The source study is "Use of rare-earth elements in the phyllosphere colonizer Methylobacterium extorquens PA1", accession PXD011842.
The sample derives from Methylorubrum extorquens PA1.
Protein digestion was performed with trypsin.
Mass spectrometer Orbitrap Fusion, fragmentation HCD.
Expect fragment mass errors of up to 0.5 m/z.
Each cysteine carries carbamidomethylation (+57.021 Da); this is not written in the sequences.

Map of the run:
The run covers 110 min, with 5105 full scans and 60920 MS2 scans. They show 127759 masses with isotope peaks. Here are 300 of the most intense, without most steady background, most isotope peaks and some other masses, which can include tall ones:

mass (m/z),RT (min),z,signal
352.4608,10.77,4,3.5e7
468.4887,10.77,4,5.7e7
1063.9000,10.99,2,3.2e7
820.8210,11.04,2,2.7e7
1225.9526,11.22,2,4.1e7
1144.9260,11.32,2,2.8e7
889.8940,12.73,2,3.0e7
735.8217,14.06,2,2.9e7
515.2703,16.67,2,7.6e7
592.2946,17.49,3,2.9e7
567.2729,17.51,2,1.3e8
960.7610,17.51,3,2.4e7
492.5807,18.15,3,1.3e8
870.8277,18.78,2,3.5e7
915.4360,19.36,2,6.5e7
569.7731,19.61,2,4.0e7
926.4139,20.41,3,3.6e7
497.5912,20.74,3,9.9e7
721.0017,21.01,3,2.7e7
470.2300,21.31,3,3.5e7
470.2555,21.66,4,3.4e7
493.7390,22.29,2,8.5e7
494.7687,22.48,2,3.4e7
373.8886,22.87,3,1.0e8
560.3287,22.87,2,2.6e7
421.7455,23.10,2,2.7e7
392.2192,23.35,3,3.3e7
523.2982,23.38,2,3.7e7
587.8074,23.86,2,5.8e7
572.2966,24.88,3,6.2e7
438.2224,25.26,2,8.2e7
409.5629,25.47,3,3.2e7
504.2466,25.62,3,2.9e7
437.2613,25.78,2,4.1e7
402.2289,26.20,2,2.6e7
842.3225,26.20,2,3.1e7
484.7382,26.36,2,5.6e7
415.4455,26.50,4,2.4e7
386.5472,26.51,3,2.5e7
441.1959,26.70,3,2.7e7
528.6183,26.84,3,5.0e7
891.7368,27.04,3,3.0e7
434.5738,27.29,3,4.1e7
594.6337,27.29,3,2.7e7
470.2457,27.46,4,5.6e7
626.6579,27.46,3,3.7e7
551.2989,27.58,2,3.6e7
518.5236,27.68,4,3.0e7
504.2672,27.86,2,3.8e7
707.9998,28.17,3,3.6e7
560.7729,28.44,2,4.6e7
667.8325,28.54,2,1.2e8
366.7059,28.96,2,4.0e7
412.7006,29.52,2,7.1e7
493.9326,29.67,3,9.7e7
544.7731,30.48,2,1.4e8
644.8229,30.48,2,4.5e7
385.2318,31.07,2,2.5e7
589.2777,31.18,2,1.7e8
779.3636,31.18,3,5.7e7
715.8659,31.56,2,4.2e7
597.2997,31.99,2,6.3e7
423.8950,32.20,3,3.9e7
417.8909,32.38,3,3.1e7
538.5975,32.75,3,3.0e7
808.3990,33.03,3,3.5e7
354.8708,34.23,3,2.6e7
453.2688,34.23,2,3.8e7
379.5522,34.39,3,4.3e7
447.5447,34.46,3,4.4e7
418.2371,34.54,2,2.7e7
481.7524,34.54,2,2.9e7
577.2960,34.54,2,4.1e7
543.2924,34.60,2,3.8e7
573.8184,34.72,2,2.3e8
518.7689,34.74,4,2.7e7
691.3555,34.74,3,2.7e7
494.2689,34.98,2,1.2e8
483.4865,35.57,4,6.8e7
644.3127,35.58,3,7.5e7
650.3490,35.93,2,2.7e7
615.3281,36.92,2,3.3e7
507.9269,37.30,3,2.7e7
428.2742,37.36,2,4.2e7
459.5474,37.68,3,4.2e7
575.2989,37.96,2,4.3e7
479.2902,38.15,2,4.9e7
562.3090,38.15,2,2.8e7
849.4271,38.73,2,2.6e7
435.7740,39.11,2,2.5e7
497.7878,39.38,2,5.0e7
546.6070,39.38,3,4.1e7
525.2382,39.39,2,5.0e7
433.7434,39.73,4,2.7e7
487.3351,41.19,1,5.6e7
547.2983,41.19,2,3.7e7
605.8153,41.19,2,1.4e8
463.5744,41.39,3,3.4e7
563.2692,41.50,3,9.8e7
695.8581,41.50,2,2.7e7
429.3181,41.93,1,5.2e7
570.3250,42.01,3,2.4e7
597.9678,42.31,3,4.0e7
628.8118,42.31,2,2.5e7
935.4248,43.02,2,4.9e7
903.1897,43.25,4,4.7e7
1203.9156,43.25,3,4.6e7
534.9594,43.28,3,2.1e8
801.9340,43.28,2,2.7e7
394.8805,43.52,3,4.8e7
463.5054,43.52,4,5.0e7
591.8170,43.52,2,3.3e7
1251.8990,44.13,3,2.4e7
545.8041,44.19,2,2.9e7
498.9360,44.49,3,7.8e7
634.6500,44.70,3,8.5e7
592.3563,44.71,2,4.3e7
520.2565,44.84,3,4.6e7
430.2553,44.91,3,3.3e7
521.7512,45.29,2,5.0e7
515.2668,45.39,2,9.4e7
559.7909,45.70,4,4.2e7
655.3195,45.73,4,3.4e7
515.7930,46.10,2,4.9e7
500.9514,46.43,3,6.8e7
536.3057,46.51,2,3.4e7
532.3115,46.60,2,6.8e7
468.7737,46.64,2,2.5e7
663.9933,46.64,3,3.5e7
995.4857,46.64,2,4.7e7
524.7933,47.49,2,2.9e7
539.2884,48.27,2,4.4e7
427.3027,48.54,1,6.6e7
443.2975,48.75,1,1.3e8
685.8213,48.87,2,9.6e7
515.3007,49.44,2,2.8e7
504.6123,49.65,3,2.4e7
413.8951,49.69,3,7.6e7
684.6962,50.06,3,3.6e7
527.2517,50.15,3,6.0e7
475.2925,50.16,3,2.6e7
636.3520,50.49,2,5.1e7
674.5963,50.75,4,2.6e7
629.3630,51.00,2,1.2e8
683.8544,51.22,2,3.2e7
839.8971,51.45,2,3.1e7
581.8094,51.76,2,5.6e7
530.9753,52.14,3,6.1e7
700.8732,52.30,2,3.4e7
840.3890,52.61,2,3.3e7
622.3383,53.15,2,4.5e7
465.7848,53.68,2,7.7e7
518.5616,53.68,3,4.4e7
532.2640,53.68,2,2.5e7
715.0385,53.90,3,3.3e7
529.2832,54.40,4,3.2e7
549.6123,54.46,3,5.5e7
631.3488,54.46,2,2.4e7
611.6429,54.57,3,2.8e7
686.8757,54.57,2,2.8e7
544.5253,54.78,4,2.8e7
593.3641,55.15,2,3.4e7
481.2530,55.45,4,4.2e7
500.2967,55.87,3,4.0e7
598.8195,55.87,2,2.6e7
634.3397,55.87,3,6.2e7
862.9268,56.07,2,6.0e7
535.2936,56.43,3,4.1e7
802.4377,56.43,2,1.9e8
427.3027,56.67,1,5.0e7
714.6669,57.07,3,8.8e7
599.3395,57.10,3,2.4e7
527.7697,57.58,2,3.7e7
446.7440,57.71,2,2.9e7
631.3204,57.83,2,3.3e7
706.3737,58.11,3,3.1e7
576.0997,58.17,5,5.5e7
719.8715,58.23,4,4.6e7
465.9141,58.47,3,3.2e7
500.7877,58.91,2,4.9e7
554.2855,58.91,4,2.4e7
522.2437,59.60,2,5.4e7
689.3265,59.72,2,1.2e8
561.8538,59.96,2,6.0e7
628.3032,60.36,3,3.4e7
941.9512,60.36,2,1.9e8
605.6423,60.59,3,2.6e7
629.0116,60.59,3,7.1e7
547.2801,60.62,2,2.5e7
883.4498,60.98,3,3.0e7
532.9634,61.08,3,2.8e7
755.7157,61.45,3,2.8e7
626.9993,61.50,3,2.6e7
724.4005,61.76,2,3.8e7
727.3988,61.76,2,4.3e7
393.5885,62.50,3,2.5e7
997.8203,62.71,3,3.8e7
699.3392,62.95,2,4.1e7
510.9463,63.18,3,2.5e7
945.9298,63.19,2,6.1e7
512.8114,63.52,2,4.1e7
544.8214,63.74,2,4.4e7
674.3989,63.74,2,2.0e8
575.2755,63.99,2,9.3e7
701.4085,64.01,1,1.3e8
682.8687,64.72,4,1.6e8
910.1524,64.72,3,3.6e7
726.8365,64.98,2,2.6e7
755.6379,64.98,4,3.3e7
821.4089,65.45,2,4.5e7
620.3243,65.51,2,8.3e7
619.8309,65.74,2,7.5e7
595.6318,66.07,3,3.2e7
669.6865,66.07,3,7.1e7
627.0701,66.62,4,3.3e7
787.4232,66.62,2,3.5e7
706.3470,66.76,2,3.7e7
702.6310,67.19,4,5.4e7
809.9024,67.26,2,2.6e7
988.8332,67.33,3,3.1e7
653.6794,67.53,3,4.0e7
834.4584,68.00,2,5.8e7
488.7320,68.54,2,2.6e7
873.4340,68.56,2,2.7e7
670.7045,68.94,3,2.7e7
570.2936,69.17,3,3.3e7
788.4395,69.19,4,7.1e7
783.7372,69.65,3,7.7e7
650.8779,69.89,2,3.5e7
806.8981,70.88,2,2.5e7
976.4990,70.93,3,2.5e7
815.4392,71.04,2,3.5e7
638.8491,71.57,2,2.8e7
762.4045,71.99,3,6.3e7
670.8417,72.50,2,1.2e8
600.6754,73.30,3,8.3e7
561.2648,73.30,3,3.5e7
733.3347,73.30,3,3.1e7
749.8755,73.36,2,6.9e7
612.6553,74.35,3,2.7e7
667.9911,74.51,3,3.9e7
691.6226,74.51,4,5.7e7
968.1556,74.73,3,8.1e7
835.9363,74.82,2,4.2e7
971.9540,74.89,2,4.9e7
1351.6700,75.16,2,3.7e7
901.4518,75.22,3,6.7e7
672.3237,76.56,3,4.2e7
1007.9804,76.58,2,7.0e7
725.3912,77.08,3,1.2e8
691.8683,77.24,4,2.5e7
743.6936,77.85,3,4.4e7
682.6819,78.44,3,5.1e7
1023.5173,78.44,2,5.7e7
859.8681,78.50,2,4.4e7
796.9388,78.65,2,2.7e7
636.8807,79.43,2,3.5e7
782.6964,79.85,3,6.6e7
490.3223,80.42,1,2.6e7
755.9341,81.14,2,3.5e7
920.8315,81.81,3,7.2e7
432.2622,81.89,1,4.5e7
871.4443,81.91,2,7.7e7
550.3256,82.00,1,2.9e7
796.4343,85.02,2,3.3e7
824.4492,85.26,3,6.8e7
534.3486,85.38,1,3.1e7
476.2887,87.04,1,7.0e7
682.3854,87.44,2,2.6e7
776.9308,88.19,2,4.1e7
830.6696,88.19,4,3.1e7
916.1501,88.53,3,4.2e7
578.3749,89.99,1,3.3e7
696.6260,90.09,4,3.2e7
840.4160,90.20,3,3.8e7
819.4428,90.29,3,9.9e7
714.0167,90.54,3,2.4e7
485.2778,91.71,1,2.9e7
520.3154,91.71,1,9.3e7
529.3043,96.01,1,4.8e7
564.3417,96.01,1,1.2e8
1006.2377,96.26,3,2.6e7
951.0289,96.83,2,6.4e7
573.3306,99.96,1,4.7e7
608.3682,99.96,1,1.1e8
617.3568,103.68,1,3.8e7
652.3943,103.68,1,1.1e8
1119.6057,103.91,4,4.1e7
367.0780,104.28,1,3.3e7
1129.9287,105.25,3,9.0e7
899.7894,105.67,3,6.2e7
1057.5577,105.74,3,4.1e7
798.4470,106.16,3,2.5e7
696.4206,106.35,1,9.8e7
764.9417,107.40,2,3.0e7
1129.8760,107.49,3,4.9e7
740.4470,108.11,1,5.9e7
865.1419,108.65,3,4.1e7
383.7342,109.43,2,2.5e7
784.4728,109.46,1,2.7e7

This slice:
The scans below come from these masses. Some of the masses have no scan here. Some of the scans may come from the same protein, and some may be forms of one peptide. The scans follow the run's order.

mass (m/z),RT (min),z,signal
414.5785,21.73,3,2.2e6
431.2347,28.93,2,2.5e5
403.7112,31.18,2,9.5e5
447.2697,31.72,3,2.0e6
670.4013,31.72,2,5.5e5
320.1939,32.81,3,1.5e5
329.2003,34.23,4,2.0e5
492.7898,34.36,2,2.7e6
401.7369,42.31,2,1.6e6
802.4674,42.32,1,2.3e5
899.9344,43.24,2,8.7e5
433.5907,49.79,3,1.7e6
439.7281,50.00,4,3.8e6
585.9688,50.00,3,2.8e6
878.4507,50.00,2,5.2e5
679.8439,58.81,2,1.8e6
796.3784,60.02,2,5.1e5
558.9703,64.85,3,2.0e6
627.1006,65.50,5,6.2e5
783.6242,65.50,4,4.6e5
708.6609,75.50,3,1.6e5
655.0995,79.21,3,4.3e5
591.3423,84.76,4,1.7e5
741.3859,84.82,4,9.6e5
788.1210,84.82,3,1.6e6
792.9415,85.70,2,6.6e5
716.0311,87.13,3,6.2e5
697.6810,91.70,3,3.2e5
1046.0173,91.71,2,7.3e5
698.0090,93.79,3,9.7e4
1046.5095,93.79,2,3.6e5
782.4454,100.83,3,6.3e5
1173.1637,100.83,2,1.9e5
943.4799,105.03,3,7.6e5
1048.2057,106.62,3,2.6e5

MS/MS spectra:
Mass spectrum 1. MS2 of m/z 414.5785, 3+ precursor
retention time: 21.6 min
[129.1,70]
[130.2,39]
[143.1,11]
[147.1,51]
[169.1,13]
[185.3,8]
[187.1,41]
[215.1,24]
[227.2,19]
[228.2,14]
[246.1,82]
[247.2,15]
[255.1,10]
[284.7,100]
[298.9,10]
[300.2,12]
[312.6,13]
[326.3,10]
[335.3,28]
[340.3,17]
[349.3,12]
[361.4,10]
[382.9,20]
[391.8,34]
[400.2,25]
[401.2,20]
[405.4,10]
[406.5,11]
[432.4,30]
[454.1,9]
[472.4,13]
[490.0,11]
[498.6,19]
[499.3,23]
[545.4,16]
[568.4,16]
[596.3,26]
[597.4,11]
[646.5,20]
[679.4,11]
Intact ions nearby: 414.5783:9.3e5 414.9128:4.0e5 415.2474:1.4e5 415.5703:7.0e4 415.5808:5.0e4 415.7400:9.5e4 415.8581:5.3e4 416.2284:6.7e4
Peptide: DRKPVTLADVK, confident
Protein: Formate--tetrahydrofolate ligase (fhs, A9VZT0, Methylorubrum extorquens)
Assigned peaks: 129.1 = y1-H2O, 147.1 = y1, 246.1 = y2, 255.1 = b2-NH3, 298.9 = b5++, 349.3 = b6++, 361.4 = y3, 400.2 = b3, 432.4 = y4, 545.4 = y5, 596.3 = b5, 597.4 = b5 isotope, 646.5 = y6

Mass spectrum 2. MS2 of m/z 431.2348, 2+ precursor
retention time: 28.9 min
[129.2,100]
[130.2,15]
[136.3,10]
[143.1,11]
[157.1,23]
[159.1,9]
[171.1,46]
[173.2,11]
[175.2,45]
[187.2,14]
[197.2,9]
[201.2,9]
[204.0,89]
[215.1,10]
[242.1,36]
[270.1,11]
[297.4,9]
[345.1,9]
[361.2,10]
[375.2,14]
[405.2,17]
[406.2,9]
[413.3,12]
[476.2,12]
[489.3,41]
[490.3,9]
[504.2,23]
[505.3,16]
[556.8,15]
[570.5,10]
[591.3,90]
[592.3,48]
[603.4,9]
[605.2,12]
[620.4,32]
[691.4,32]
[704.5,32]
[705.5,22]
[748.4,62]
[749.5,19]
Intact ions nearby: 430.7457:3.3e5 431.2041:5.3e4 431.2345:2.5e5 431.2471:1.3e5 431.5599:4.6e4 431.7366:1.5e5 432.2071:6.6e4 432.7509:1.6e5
Peptide: LGAMNSIR, confident
Protein: Cysteine desulfurase (sufS, A0A1S1NXI1, Methylorubrum extorquens)
Assigned peaks: 143.1 = a2, 157.1 = y1-H2O, 171.1 = b2, 175.2 = y1, 242.1 = b3, 375.2 = y3, 489.3 = y4, 490.3 = y4 isotope, 620.4 = y5, 691.4 = y6, 748.4 = y7, 749.5 = y7 isotope

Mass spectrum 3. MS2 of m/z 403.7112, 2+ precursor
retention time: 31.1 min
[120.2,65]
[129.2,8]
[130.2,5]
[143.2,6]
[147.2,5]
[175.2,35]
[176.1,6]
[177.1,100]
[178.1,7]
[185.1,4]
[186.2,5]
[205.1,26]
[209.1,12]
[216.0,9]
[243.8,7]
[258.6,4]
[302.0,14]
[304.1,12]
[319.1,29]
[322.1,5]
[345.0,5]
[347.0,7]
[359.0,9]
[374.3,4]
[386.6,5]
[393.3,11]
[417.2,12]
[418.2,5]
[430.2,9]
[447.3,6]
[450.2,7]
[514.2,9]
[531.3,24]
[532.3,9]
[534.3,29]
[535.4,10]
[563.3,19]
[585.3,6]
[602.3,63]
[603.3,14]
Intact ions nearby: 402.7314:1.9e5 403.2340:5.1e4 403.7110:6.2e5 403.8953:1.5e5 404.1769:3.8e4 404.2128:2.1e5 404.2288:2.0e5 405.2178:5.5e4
Peptide: GFANLER, probable
Protein: Formate--tetrahydrofolate ligase (fhs, A9VZT0, Methylorubrum extorquens)
Assigned peaks: 120.2 = Imm-F, 175.2 = y1, 177.1 = a2, 205.1 = b2, 304.1 = y2, 417.2 = y3, 418.2 = y3 isotope, 514.2 = y4-NH3, 531.3 = y4, 532.3 = y4 isotope, 585.3 = y5-NH3, 602.3 = y5, 603.3 = y5 isotope

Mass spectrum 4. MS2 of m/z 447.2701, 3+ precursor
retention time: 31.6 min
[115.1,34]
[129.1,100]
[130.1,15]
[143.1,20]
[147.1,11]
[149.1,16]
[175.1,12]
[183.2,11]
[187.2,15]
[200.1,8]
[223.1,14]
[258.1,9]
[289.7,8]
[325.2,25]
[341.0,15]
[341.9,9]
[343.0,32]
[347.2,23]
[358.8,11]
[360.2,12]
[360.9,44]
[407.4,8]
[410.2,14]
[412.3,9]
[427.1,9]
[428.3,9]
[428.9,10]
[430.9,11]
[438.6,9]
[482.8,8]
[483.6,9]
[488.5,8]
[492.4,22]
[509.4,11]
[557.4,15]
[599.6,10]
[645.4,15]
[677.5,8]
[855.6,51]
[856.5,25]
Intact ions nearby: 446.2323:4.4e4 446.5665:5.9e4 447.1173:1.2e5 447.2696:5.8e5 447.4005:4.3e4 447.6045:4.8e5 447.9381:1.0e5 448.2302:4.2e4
Peptide: AATLKPIAQVAEK, confident
Protein: Formate--tetrahydrofolate ligase (fhs, A9VZT0, Methylorubrum extorquens)
Assigned peaks: 115.1 = a2, 129.1 = y1-H2O, 143.1 = b2, 147.1 = y1, 347.2 = y3, 428.3 = y8++ or y4-H2O, 488.5 = b10-H2O++, 492.4 = y9++, 557.4 = y5-NH3, 599.6 = y11++, 645.4 = y6, 677.5 = b7-H2O, 855.6 = y8, 856.5 = y8 isotope

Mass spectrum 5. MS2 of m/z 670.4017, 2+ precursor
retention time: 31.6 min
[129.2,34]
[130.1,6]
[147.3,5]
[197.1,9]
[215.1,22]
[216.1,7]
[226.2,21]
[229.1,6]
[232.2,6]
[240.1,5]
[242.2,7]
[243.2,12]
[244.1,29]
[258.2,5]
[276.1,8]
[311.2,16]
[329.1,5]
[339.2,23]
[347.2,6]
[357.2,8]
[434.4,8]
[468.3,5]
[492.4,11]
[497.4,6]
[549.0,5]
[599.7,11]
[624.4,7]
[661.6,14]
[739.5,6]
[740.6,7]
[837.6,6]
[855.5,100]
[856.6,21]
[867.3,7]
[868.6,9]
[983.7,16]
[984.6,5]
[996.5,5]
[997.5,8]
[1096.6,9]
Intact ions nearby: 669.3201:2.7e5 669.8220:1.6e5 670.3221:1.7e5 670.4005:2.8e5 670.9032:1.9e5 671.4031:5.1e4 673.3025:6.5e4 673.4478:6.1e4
The same neutral mass as scan 4, at another charge and at about the same time. Recurring here: scan 4's y1, y3, y8, y9++ and y11++.
Peptide: AATLKPIAQVAEK, confident
Protein: Formate--tetrahydrofolate ligase (fhs, A9VZT0, Methylorubrum extorquens)
Assigned peaks: 129.2 = y1-H2O, 147.3 = y1, 226.2 = b3-H2O, 244.1 = b3, 258.2 = y2-H2O, 276.1 = y2, 339.2 = b4-H2O, 347.2 = y3, 357.2 = b4, 468.3 = b5-NH3, 492.4 = y9++, 497.4 = b10++, 549.0 = y10++, 599.7 = y11++, 661.6 = precursor-H2O++, 837.6 = y8-H2O, 855.5 = y8, 856.6 = y8 isotope, 983.7 = y9, 984.6 = y9 isotope, 1096.6 = y10

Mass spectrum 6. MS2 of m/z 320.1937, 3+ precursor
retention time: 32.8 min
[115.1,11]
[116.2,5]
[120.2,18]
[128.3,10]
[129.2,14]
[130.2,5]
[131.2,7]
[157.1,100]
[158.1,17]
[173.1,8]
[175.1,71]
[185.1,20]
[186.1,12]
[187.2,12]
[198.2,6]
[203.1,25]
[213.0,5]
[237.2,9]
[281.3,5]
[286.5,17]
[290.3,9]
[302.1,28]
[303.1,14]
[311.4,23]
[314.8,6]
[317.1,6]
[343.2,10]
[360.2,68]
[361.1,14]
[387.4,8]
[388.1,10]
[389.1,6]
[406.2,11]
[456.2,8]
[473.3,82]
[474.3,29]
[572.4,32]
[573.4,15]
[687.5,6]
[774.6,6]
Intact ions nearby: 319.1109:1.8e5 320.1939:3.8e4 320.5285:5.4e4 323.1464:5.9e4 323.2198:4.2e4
Peptide: ALSDVLGKR, confident
Protein: a variant or close relative of NADH-quinone oxidoreductase (KEC54_06145, A0AAX3WHX7, Methylorubrum extorquens)
Assigned peaks: 157.1 = a2 or y1-H2O, 175.1 = y1, 185.1 = b2, 237.2 = y4++, 286.5 = y5++, 343.2 = y3-NH3, 360.2 = y3, 361.1 = y3 isotope, 388.1 = y7++, 473.3 = y4, 474.3 = y4 isotope, 572.4 = y5, 573.4 = y5 isotope, 687.5 = y6, 774.6 = y7

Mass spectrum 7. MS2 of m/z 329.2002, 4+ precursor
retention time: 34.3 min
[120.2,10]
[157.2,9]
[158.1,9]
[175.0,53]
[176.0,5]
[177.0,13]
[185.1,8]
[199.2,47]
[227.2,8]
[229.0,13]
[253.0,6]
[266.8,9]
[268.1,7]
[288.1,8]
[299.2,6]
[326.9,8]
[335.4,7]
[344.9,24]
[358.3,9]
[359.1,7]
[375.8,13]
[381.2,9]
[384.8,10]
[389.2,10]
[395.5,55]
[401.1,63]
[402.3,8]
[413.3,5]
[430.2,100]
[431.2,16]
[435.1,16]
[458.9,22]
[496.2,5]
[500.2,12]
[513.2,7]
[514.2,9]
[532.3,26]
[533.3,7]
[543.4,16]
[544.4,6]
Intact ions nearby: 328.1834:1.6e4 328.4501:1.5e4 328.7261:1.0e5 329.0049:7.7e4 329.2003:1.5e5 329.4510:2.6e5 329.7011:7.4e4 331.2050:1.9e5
Peptide: LQRLDRPFLR, confident
Protein: NADH-quinone oxidoreductase (KEC54_06145, A0AAX3WHX7, Methylorubrum extorquens)
Assigned peaks: 158.1 = y1-NH3, 175.0 = y1, 266.8 = y4++, 288.1 = y2, 344.9 = y5++, 401.1 = y9+++, 435.1 = y3, 458.9 = y7++, 514.2 = y4-H2O or b8++, 532.3 = y4, 533.3 = y4 isotope

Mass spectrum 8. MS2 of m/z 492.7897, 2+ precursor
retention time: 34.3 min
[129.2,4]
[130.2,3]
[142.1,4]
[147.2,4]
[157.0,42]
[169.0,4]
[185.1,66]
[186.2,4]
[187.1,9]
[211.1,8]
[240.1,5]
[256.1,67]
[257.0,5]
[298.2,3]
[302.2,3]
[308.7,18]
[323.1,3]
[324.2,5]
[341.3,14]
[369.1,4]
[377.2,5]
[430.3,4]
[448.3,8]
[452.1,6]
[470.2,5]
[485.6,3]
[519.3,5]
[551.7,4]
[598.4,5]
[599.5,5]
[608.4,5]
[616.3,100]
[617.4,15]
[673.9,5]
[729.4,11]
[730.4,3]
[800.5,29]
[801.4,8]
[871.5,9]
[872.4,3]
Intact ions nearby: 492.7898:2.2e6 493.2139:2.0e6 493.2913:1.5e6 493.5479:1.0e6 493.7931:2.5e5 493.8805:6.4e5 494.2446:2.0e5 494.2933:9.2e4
Peptide: LAALPAATEK, confident
Protein: NADH-quinone oxidoreductase (KEC54_06145, A0AAX3WHX7, Methylorubrum extorquens)
Assigned peaks: 129.2 = y1-H2O, 147.2 = y1, 157.0 = a2, 185.1 = b2, 256.1 = b3, 308.7 = y6++, 341.3 = a4, 369.1 = b4, 377.2 = y3, 430.3 = y4-H2O, 598.4 = y6-H2O, 608.4 = b7, 616.3 = y6, 617.4 = y6 isotope, 729.4 = y7, 730.4 = y7 isotope, 800.5 = y8, 801.4 = y8 isotope, 871.5 = y9, 872.4 = y9 isotope

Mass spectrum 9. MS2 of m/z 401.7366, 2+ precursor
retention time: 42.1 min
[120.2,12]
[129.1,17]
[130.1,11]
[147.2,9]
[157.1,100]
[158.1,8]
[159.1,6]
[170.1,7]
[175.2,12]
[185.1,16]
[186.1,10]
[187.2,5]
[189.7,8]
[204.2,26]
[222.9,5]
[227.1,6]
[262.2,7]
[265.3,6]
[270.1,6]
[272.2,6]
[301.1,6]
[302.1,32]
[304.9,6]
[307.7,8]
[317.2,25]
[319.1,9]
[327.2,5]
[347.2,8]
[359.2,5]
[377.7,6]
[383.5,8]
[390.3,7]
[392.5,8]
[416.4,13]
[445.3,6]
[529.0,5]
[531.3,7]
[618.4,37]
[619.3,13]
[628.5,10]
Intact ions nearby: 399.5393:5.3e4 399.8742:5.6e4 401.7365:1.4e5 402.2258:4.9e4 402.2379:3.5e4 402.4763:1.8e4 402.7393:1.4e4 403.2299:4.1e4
Against scan 6, this peptide measures about 156.10 Da lighter. Recurring here: that scan's b2. Moved by the same mass: scan 6's y3 to 204.2 (y2 here), y4 to 317.2 (y3 here), y5 to 416.4 (y4 here), y6 to 531.3 (y5 here), y7 to 618.4 (y6 here).
Peptide: ALSDVLGK, confident
Protein: a variant or close relative of NADH-quinone oxidoreductase (KEC54_06145, A0AAX3WHX7, Methylorubrum extorquens)
Assigned peaks: 129.1 = y1-H2O, 147.2 = y1, 157.1 = a2, 185.1 = b2, 204.2 = y2, 272.2 = b3, 317.2 = y3, 416.4 = y4, 531.3 = y5, 618.4 = y6, 619.3 = y6 isotope, 628.5 = a7

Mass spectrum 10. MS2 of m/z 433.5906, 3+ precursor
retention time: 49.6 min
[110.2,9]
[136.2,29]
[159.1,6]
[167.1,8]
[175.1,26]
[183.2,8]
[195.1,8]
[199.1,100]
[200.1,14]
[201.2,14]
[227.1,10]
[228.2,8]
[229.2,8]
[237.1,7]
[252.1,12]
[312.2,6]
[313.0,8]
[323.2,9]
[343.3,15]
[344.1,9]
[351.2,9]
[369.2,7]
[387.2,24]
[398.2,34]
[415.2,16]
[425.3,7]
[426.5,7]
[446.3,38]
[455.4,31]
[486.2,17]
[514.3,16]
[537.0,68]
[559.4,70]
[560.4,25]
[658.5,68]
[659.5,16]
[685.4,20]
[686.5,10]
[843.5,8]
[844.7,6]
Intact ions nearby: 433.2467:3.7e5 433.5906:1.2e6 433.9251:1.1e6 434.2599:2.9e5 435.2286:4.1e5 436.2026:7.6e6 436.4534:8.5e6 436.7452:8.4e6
Peptide: LIYGGHVISLAR, confident
Protein: MaoC family dehydratase (KEC54_21300, A0AAX3WCD1, Methylorubrum extorquens)
Assigned peaks: 136.2 = Imm-Y, 175.1 = y1, 199.1 = a2, 227.1 = b2, 312.2 = b6-H2O++, 398.2 = y7++, 446.3 = y4, 455.4 = y9++, 486.2 = b5-H2O, 537.0 = y10++, 559.4 = y5, 560.4 = y5 isotope, 658.5 = y6, 659.5 = y6 isotope

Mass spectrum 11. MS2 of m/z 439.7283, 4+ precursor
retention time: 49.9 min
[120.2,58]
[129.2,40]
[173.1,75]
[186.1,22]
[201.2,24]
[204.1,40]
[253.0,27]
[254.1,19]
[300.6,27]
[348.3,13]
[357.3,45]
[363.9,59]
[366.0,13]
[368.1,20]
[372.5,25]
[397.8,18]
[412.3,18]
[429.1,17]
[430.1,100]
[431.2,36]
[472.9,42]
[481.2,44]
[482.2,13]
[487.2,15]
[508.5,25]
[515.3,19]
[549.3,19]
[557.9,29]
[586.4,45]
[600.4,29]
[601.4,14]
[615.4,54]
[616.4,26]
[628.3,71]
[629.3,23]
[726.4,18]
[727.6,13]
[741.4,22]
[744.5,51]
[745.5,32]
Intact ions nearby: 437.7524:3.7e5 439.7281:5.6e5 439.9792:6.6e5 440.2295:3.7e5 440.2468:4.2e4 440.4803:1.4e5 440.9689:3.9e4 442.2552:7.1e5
Peptide: IDHDFIASLEGKPEGK, confident
Protein: Formate--tetrahydrofolate ligase (fhs, A9VZT0, Methylorubrum extorquens)
Assigned peaks: 120.2 = Imm-F, 129.2 = y1-H2O, 186.1 = y2-H2O, 201.2 = a2, 204.1 = y2, 412.3 = y4-H2O, 429.1 = y8++, 430.1 = y4, 431.2 = y4 isotope, 472.9 = y9++, 481.2 = b4, 482.2 = b4 isotope, 508.5 = y10++, 615.4 = y6, 616.4 = y6 isotope, 628.3 = b5, 629.3 = b5 isotope, 726.4 = y7-H2O, 741.4 = b6, 744.5 = y7, 745.5 = y7 isotope

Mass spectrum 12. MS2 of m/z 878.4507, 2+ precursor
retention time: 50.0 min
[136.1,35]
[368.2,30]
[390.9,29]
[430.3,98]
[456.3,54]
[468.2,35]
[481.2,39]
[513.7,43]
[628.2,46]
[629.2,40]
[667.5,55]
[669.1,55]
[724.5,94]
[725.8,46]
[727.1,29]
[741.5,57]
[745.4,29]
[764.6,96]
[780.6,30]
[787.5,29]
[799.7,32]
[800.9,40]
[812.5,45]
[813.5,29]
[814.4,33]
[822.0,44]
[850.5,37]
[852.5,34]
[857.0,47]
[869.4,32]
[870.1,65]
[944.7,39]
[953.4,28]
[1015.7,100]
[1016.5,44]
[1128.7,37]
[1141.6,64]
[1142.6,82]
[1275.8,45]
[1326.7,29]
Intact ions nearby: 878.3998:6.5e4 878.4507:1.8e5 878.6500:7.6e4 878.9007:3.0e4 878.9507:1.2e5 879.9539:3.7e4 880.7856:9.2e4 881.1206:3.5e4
The same neutral mass as scan 11, in a different charge state and at about the same time. Shared peaks include scan 11's b4, b6 and y4.
Peptide: IDHDFIASLEGKPEGK, confident
Protein: Formate--tetrahydrofolate ligase (fhs, A9VZT0, Methylorubrum extorquens)
Assigned peaks: 430.3 = y4, 481.2 = b4, 741.5 = b6, 764.6 = y14++, 812.5 = b7, 813.5 = b7 isotope, 822.0 = y15++, 869.4 = precursor-H2O++, 944.7 = y9, 1015.7 = y10, 1016.5 = y10 isotope, 1128.7 = y11, 1141.6 = b10, 1275.8 = y12, 1326.7 = b12

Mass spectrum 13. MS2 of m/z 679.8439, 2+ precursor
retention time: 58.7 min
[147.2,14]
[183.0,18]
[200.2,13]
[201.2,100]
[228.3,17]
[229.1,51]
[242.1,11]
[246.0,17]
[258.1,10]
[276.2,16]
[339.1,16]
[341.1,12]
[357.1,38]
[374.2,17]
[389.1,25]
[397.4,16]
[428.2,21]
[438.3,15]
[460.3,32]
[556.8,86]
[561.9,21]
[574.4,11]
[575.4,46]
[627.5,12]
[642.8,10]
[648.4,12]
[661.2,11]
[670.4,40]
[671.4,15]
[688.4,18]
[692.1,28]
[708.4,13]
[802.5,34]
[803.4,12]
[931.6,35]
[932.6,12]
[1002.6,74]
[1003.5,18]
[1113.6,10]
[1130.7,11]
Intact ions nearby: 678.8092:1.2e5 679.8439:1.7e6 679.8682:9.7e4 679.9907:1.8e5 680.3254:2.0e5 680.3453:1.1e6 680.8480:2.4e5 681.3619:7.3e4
Peptide: DLQAENLDALEK, confident
Protein: Formate--tetrahydrofolate ligase (fhs, A9VZT0, Methylorubrum extorquens)
Assigned peaks: 147.2 = y1, 201.2 = a2, 229.1 = b2, 276.2 = y2, 339.1 = b3-H2O, 357.1 = b3, 389.1 = y3, 428.2 = b4, 460.3 = y4, 575.4 = y5, 688.4 = y6, 802.5 = y7, 803.4 = y7 isotope, 931.6 = y8, 932.6 = y8 isotope, 1002.6 = y9, 1003.5 = y9 isotope, 1113.6 = y10-NH3, 1130.7 = y10

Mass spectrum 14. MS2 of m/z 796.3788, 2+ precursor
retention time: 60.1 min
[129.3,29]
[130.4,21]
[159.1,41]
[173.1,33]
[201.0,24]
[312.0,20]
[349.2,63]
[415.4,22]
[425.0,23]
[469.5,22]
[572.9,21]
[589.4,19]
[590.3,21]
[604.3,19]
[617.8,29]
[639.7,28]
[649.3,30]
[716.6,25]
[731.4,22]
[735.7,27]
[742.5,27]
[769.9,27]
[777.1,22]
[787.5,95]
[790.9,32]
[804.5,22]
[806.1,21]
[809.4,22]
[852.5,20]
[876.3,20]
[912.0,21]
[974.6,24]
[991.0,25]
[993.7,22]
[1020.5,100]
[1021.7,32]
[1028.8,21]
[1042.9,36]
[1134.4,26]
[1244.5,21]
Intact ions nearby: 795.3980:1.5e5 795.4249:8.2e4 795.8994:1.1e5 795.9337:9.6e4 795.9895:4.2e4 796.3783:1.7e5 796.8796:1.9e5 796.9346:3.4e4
Peptide: ISEEINEEWISDK, probable
Protein: NADH-quinone oxidoreductase (KEC54_06145, A0AAX3WHX7, Methylorubrum extorquens)
Assigned peaks: 159.1 = Imm-W, 173.1 = a2, 201.0 = b2, 312.0 = b3-H2O, 349.2 = y3, 777.1 = y6, 787.5 = precursor-H2O++, 1020.5 = y8, 1021.7 = y8 isotope, 1244.5 = y10-H2O

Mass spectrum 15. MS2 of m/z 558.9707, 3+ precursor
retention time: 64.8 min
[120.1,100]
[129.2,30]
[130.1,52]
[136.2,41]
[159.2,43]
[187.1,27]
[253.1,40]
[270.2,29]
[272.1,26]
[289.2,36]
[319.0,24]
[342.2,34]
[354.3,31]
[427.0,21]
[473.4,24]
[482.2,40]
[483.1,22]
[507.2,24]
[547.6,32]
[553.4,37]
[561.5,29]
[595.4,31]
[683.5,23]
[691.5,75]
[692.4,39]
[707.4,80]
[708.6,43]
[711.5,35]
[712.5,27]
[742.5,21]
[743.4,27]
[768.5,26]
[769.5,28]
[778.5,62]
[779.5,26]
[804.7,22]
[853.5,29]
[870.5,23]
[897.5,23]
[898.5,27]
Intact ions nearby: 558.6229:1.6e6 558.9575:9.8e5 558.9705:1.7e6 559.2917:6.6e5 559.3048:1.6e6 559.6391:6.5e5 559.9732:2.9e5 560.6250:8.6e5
Peptide: LRPASWGEAFSAIAAK, probable
Protein: NADH-quinone oxidoreductase (KEC54_06145, A0AAX3WHX7, Methylorubrum extorquens)
Assigned peaks: 120.1 = Imm-F, 129.2 = y1-H2O, 159.2 = Imm-W, 270.2 = b2, 289.2 = y3, 354.3 = y7++, 473.4 = y5, 553.4 = precursor-H2O+++, 683.5 = a6, 707.4 = y7, 708.6 = y7 isotope, 711.5 = b6, 768.5 = b7, 778.5 = y8, 779.5 = y8 isotope, 897.5 = b8

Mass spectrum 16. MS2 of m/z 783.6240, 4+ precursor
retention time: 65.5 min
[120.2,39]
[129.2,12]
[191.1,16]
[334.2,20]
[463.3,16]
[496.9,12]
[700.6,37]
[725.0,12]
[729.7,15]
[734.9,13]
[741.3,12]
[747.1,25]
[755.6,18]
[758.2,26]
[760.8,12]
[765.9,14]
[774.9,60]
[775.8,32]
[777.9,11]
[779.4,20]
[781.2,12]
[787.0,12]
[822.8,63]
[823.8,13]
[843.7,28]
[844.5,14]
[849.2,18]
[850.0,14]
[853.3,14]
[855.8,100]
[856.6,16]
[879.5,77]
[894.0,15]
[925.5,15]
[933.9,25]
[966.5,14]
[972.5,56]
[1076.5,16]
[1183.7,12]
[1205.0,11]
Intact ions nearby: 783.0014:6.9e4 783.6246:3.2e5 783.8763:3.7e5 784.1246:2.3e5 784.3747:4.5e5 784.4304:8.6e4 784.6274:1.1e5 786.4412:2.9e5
Peptide: FADYAVGEKIDHVDGMTVEEAEHQIATR, confident
Protein: MaoC family dehydratase (KEC54_21300, A0AAX3WCD1, Methylorubrum extorquens)
Assigned peaks: 120.2 = Imm-F, 191.1 = a2, 334.2 = b3, 463.3 = y8++, 758.2 = y13++, 779.4 = precursor-H2O++++, 781.2 = b14++, 822.8 = y22+++, 853.3 = b8, 855.8 = y23+++, 879.5 = y24+++, 925.5 = y8 or b17++, 1076.5 = b10-H2O or y19++, 1183.7 = y10, 1205.0 = y21++

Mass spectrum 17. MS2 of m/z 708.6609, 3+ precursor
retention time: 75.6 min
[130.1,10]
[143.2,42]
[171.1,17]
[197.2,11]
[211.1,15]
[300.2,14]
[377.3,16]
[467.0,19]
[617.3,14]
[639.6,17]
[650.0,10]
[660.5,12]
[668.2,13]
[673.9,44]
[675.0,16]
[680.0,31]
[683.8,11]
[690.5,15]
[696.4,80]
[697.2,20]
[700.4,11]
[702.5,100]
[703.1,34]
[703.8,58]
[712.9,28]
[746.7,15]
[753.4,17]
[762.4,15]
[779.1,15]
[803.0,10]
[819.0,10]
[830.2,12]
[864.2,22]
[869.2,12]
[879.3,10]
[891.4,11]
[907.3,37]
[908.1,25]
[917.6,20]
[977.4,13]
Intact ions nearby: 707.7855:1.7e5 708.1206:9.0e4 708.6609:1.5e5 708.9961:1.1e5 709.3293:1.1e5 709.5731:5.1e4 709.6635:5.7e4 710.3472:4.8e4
Peptide: AVIDAMVSCMETGYANVHR, possible
Protein: Cysteine desulfurase (sufS, A0A1S1NXI1, Methylorubrum extorquens), if the peptide is right
Assigned peaks: 143.2 = a2, 171.1 = b2, 660.5 = y11-H2O++, 683.8 = b13++, 700.4 = b7, 702.5 = precursor-H2O+++, 712.9 = y12++, 753.4 = y13-H2O++, 762.4 = y13++, 819.0 = y14-H2O++, 907.3 = b17++, 917.6 = y8, 977.4 = y17++

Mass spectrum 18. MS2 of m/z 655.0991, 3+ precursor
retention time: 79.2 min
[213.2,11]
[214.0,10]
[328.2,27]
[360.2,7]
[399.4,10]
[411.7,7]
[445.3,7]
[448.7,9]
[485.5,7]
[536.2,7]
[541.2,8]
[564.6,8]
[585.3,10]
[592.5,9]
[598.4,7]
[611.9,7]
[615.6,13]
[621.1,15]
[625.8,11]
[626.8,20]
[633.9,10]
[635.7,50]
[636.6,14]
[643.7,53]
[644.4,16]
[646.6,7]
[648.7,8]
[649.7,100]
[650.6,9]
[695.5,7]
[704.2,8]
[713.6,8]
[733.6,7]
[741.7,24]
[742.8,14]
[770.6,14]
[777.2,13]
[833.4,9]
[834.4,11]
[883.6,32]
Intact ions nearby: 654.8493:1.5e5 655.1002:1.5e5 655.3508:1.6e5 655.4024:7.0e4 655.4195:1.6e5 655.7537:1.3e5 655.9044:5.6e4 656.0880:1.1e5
Peptide: none found

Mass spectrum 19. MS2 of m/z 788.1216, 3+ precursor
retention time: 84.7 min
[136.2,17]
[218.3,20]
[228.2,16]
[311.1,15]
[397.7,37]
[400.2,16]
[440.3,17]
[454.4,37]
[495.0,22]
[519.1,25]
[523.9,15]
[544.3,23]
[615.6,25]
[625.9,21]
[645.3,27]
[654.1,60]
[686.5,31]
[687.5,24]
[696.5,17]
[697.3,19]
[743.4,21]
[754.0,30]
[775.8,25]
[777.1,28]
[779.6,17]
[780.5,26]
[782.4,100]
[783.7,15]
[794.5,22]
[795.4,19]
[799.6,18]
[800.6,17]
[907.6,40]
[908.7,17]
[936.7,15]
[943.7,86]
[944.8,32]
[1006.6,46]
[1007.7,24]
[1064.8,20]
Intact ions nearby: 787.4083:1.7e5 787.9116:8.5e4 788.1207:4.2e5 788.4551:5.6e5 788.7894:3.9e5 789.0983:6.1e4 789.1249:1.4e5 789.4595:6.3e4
Peptide: QAERPLVIVGEGGLGSLAAAAALAK, probable
Protein: NADH-quinone oxidoreductase (KEC54_06145, A0AAX3WHX7, Methylorubrum extorquens)
Assigned peaks: 218.3 = y2, 397.7 = b7++, 454.4 = b8++, 544.3 = y6, 615.6 = y7, 654.1 = b13++, 686.5 = y8, 794.5 = b7, 799.6 = y9, 907.6 = b8, 908.7 = b8 isotope, 936.7 = b20-H2O++, 943.7 = y11, 944.8 = y11 isotope, 1006.6 = b9, 1007.7 = b9 isotope

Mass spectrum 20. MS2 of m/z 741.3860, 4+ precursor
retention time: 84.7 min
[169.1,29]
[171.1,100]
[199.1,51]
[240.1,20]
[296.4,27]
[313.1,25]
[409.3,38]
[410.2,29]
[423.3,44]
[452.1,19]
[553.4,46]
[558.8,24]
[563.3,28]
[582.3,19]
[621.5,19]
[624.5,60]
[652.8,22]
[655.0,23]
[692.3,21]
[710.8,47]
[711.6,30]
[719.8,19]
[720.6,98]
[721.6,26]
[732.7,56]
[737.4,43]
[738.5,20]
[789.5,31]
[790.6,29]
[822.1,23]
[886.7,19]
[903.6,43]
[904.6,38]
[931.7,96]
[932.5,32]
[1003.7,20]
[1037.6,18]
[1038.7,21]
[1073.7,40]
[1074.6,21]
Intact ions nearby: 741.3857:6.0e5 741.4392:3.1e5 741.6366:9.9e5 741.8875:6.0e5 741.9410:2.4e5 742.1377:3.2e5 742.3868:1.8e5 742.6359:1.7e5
Peptide: VVNPADLAHALPPLDPAAYDNALAGSPHR, probable
Protein: MaoC family dehydratase (KEC54_21300, A0AAX3WCD1, Methylorubrum extorquens)
Assigned peaks: 171.1 = a2, 199.1 = b2, 313.1 = b3, 409.3 = y3, 553.4 = y5, 621.5 = y18+++, 624.5 = y6, 692.3 = b7-NH3, 720.6 = y14++, 737.4 = y7, 738.5 = y7 isotope, 931.7 = y18++, 1037.6 = y10

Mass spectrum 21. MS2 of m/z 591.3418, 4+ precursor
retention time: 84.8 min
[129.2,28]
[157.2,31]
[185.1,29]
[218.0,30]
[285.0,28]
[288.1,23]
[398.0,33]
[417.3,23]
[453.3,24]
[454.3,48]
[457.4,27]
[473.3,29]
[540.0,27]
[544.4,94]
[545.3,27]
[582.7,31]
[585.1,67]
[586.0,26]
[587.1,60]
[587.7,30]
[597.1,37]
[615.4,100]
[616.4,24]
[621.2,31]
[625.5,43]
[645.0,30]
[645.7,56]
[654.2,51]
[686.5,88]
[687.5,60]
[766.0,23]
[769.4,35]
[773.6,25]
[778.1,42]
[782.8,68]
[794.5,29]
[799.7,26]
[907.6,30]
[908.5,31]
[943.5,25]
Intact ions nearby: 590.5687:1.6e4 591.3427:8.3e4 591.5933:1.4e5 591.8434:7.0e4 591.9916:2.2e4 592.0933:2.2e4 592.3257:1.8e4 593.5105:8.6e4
Same neutral mass as scan 19, in a different charge state and at about the same time. Recurring here: scan 19's b8++, b13++, y2, y6, y7, y8, y9 and y11.
Peptide: QAERPLVIVGEGGLGSLAAAAALAK, confident
Protein: NADH-quinone oxidoreductase (KEC54_06145, A0AAX3WHX7, Methylorubrum extorquens)
Assigned peaks: 129.2 = y1-H2O, 218.0 = y2, 398.0 = b7++, 454.3 = b8++, 457.4 = a4, 473.3 = y5, 544.4 = y6, 545.3 = y6 isotope, 587.1 = precursor-H2O++++, 597.1 = b11++, 615.4 = y7, 616.4 = y7 isotope, 625.5 = b12++, 654.2 = b13++, 686.5 = y8, 773.6 = b16-H2O++, 782.8 = b16++, 794.5 = b7, 799.7 = y9, 907.6 = b8, 943.5 = y11

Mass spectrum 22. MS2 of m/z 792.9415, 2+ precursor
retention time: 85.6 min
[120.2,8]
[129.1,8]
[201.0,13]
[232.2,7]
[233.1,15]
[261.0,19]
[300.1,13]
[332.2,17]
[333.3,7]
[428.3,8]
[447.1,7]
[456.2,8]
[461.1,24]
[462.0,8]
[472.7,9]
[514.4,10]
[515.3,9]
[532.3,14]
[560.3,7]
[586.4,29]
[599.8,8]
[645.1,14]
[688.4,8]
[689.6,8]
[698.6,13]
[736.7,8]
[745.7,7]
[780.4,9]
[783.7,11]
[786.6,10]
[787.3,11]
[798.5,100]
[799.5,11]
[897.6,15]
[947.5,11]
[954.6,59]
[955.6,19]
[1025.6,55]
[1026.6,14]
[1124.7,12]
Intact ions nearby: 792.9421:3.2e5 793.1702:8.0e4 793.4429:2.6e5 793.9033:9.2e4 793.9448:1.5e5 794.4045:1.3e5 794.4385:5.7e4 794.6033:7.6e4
Peptide: FLAEVAGVPDLGAIGR, confident
Protein: NADH-quinone oxidoreductase (KEC54_06145, A0AAX3WHX7, Methylorubrum extorquens)
Assigned peaks: 232.2 = y2, 233.1 = a2, 261.0 = b2, 332.2 = b3, 456.2 = y5-NH3, 461.1 = b4, 462.0 = b4 isotope, 532.3 = a5, 560.3 = b5, 586.4 = y6, 688.4 = b7, 780.4 = y8-H2O, 787.3 = b8, 798.5 = y8, 799.5 = y8 isotope, 897.6 = y9, 954.6 = y10, 955.6 = y10 isotope, 1025.6 = y11, 1026.6 = y11 isotope, 1124.7 = y12

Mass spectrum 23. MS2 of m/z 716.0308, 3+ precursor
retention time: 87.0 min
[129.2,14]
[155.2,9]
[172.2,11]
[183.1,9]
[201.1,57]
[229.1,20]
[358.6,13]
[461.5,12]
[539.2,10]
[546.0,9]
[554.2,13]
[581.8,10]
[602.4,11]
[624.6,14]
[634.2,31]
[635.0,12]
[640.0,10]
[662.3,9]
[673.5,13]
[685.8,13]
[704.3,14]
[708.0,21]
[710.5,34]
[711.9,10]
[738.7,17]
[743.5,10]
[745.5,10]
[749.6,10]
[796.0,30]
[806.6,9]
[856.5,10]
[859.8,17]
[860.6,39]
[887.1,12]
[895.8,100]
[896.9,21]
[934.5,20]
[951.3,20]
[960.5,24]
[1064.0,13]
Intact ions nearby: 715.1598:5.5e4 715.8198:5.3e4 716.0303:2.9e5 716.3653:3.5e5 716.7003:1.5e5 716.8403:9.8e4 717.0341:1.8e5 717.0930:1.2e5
Peptide: DLQAENLDALEKGFANLER, confident
Protein: Formate--tetrahydrofolate ligase (fhs, A9VZT0, Methylorubrum extorquens)
Assigned peaks: 201.1 = a2, 229.1 = b2, 539.2 = b5-H2O, 602.4 = y5, 624.6 = y11++, 634.2 = y17-H2O+++, 640.0 = y17+++, 738.7 = y13++, 749.6 = y6, 806.6 = y7, 856.5 = b16-H2O++, 859.8 = y15++, 895.8 = y16++, 934.5 = y8

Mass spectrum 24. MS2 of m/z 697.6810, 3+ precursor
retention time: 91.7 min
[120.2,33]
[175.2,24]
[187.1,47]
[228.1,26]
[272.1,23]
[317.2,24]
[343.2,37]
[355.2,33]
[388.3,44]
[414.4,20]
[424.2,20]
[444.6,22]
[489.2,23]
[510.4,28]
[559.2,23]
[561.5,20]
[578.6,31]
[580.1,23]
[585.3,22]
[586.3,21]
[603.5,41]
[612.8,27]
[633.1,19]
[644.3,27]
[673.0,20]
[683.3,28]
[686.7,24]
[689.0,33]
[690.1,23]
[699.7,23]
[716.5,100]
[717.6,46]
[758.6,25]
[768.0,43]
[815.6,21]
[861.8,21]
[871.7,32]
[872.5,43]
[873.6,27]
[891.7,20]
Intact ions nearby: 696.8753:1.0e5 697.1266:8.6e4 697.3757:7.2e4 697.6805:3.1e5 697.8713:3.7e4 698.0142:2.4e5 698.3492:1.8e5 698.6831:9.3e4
Peptide: DVGAVTDGWNGFGVLNTAAAR, confident
Protein: NADH-quinone oxidoreductase (KEC54_06145, A0AAX3WHX7, Methylorubrum extorquens)
Assigned peaks: 120.2 = Imm-F, 175.2 = y1, 187.1 = a2, 228.1 = y2-H2O, 272.1 = b3, 317.2 = y3, 343.2 = b4, 388.3 = y4, 424.2 = b5-H2O, 489.2 = y5, 510.4 = y10++, 585.3 = y6-H2O, 603.5 = y6, 689.0 = y13++, 716.5 = y7, 815.6 = y8, 872.5 = y9, 873.6 = y9 isotope

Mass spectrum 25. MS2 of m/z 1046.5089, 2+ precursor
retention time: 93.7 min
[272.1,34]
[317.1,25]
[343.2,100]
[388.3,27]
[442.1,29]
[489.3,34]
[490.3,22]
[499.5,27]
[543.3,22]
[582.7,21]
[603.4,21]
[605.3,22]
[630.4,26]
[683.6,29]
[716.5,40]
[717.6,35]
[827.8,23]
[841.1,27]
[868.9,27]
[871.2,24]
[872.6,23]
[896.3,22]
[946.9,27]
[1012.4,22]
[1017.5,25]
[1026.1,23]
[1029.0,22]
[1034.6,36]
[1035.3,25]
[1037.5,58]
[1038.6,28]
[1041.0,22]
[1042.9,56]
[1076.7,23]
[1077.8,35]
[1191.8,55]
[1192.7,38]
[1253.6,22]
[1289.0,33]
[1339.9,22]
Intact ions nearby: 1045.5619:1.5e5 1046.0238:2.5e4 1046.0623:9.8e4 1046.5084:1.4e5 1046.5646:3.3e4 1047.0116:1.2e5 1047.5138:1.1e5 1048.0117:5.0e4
Compared with scan 24, the neutral mass is about 0.98 Da heavier. Recurring here: that scan's b3, b4, y3, y4, y5, y6, y7 and y9.
Peptide: DVGAVTDGWN(+0.98)GFGVLNTAAAR, probable
Protein: NADH-quinone oxidoreductase (KEC54_06145, A0AAX3WHX7, Methylorubrum extorquens)
Assigned peaks: 272.1 = b3, 317.1 = y3, 343.2 = b4, 388.3 = y4, 442.1 = b5, 489.3 = y5, 543.3 = b6, 603.4 = y6, 630.4 = a7, 716.5 = y7, 872.6 = y9, 1037.5 = precursor-H2O++, 1076.7 = y11, 1191.8 = y12, 1192.7 = y12 isotope

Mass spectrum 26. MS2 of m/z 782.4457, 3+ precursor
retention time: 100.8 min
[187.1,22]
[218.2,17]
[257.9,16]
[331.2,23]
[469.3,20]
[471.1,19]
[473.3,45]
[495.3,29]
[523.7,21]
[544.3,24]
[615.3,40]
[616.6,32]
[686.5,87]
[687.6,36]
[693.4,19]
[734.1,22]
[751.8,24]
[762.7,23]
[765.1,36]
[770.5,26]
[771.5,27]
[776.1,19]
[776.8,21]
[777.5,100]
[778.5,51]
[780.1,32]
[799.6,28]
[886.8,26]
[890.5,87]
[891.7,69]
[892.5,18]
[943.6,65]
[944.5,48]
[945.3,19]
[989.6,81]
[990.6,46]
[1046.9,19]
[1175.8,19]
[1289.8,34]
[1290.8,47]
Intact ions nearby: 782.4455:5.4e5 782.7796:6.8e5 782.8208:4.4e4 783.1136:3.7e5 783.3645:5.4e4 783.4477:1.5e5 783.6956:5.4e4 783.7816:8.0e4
Compared with scan 21, this peptide measures about 17.02 Da lighter. The peaks in common include that scan's y2, y5, y6, y7, y8, y9 and y11. Shifted by that mass, divided by the ion's charge: scan 21's b7 to 777.5, b8 to 890.5, b12++ to 616.6.
Peptide: (-17.03)-QAERPLVIVGEGGLGSLAAAAALAK, confident
Protein: NADH-quinone oxidoreductase (KEC54_06145, A0AAX3WHX7, Methylorubrum extorquens)
Assigned peaks: 218.2 = y2, 331.2 = y3, 473.3 = y5, 495.3 = b9++, 544.3 = y6, 615.3 = y7, 616.6 = b12++, 686.5 = y8, 687.6 = y8 isotope, 765.1 = b16-H2O++, 776.1 = y18-H2O++, 777.5 = b7, 778.5 = b7 isotope, 799.6 = y9, 886.8 = y10, 890.5 = b8, 943.6 = y11, 944.5 = y11 isotope, 989.6 = b9, 990.6 = b9 isotope, 1046.9 = b10, 1175.8 = b11, 1289.8 = b13

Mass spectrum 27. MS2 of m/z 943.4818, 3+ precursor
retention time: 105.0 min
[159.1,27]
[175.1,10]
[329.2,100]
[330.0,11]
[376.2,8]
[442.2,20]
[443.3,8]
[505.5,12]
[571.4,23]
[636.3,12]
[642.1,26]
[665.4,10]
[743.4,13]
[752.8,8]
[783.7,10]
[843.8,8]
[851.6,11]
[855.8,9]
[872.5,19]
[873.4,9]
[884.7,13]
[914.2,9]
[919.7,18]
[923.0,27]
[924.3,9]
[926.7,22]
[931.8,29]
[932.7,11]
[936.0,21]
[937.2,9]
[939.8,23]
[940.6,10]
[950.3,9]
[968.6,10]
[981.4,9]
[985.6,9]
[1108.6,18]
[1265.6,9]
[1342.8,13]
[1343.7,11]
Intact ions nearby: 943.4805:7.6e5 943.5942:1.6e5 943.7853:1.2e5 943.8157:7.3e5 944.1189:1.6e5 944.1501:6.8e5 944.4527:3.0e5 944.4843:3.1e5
Peptide: HVAPLFAGDTVYAWSEVLETAELPGR, confident
Protein: MaoC family dehydratase (KEC54_21300, A0AAX3WCD1, Methylorubrum extorquens)
Assigned peaks: 159.1 = Imm-W, 175.1 = y1, 329.2 = y3, 442.2 = y4, 443.3 = y4 isotope, 505.5 = b10++, 571.4 = y5, 636.3 = b12++, 665.4 = b6, 743.4 = y7, 872.5 = y8, 873.4 = y8 isotope, 985.6 = y9, 1108.6 = b11, 1342.8 = b13, 1343.7 = b13 isotope

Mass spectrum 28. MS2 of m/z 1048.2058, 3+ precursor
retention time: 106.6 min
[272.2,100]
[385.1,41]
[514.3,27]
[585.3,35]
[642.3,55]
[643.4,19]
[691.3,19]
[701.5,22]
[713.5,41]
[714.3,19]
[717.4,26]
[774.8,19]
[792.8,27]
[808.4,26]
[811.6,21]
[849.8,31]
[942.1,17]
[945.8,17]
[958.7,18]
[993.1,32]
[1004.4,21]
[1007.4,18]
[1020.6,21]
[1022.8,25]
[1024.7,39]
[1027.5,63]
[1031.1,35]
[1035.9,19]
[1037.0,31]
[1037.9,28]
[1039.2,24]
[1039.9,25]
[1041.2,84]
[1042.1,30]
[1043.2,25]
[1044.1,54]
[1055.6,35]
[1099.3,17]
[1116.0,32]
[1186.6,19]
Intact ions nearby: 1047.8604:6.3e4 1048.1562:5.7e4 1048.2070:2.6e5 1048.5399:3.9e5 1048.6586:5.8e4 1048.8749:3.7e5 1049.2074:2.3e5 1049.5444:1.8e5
Peptide: ILIDGTEVDVPADYTLLQACEIAGAEIPR, probable
Protein: NADH-quinone oxidoreductase (KEC54_06145, A0AAX3WHX7, Methylorubrum extorquens)
Assigned peaks: 272.2 = y2, 385.1 = y3, 514.3 = y4, 585.3 = y5, 642.3 = y6, 643.4 = y6 isotope, 713.5 = y7, 714.3 = y7 isotope, 792.8 = b15-H2O++, 808.4 = y8-H2O, 1055.6 = b10, 1186.6 = y11

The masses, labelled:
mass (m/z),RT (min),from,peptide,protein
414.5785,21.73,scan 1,DRKPVTLADVK,fhs
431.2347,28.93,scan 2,LGAMNSIR,sufS
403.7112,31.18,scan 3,GFANLER,fhs
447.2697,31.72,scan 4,AATLKPIAQVAEK,fhs
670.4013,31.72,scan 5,AATLKPIAQVAEK,fhs
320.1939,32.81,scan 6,ALSDVLGKR,a variant or close relative of NADH-quinone oxidoreductase (A0AAX3WHX7)
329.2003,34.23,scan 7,LQRLDRPFLR,NADH-quinone oxidoreductase (A0AAX3WHX7)
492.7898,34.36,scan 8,LAALPAATEK,NADH-quinone oxidoreductase (A0AAX3WHX7)
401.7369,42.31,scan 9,ALSDVLGK,a variant or close relative of NADH-quinone oxidoreductase (A0AAX3WHX7)
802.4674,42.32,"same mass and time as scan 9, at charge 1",ALSDVLGK,a variant or close relative of NADH-quinone oxidoreductase (A0AAX3WHX7)
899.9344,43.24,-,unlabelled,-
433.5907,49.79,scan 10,LIYGGHVISLAR,MaoC family dehydratase (A0AAX3WCD1)
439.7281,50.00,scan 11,IDHDFIASLEGKPEGK,fhs
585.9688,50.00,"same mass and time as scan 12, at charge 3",IDHDFIASLEGKPEGK,fhs
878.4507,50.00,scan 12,IDHDFIASLEGKPEGK,fhs
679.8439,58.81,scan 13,DLQAENLDALEK,fhs
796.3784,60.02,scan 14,ISEEINEEWISDK,NADH-quinone oxidoreductase (A0AAX3WHX7)
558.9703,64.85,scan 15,LRPASWGEAFSAIAAK,NADH-quinone oxidoreductase (A0AAX3WHX7)
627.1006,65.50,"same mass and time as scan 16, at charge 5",FADYAVGEKIDHVDGMTVEEAEHQIATR,MaoC family dehydratase (A0AAX3WCD1)
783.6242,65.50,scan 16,FADYAVGEKIDHVDGMTVEEAEHQIATR,MaoC family dehydratase (A0AAX3WCD1)
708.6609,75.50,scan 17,AVIDAMVSCMETGYANVHR (uncertain),"sufS, if the peptide is right"
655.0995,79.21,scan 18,unlabelled,-
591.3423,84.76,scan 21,QAERPLVIVGEGGLGSLAAAAALAK,NADH-quinone oxidoreductase (A0AAX3WHX7)
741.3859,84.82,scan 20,VVNPADLAHALPPLDPAAYDNALAGSPHR,MaoC family dehydratase (A0AAX3WCD1)
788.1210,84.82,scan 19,QAERPLVIVGEGGLGSLAAAAALAK,NADH-quinone oxidoreductase (A0AAX3WHX7)
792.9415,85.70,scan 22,FLAEVAGVPDLGAIGR,NADH-quinone oxidoreductase (A0AAX3WHX7)
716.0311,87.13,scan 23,DLQAENLDALEKGFANLER,fhs
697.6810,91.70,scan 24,DVGAVTDGWNGFGVLNTAAAR,NADH-quinone oxidoreductase (A0AAX3WHX7)
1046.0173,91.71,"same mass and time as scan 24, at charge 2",DVGAVTDGWNGFGVLNTAAAR,NADH-quinone oxidoreductase (A0AAX3WHX7)
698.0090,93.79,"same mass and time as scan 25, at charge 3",DVGAVTDGWN(+0.98)GFGVLNTAAAR,NADH-quinone oxidoreductase (A0AAX3WHX7)
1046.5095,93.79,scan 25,DVGAVTDGWN(+0.98)GFGVLNTAAAR,NADH-quinone oxidoreductase (A0AAX3WHX7)
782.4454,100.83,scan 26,(-17.03)-QAERPLVIVGEGGLGSLAAAAALAK,NADH-quinone oxidoreductase (A0AAX3WHX7)
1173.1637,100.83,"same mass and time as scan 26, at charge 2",(-17.03)-QAERPLVIVGEGGLGSLAAAAALAK,NADH-quinone oxidoreductase (A0AAX3WHX7)
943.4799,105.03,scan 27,HVAPLFAGDTVYAWSEVLETAELPGR,MaoC family dehydratase (A0AAX3WCD1)
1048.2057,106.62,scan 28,ILIDGTEVDVPADYTLLQACEIAGAEIPR,NADH-quinone oxidoreductase (A0AAX3WHX7)

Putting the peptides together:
- Scans 1, 3, 4, 5, 11, 12, 13 and 23: 6 peptides of Formate--tetrahydrofolate ligase (fhs, A9VZT0, Methylorubrum extorquens). These scans cover residues 10-22, 40-55, 229-239 and 344-362 of its 557 residues.
- Scans 6, 7, 8, 9, 14, 15, 19, 21, 22, 24, 25, 26 and 28: 10 peptides of NADH-quinone oxidoreductase (KEC54_06145, A0AAX3WHX7, Methylorubrum extorquens) or of its close relatives.
- Scans 10, 16, 20 and 27: 4 peptides of MaoC family dehydratase (KEC54_21300, A0AAX3WCD1, Methylorubrum extorquens). These scans cover residues 166-222, 246-257 and 278-303 of its 348 residues.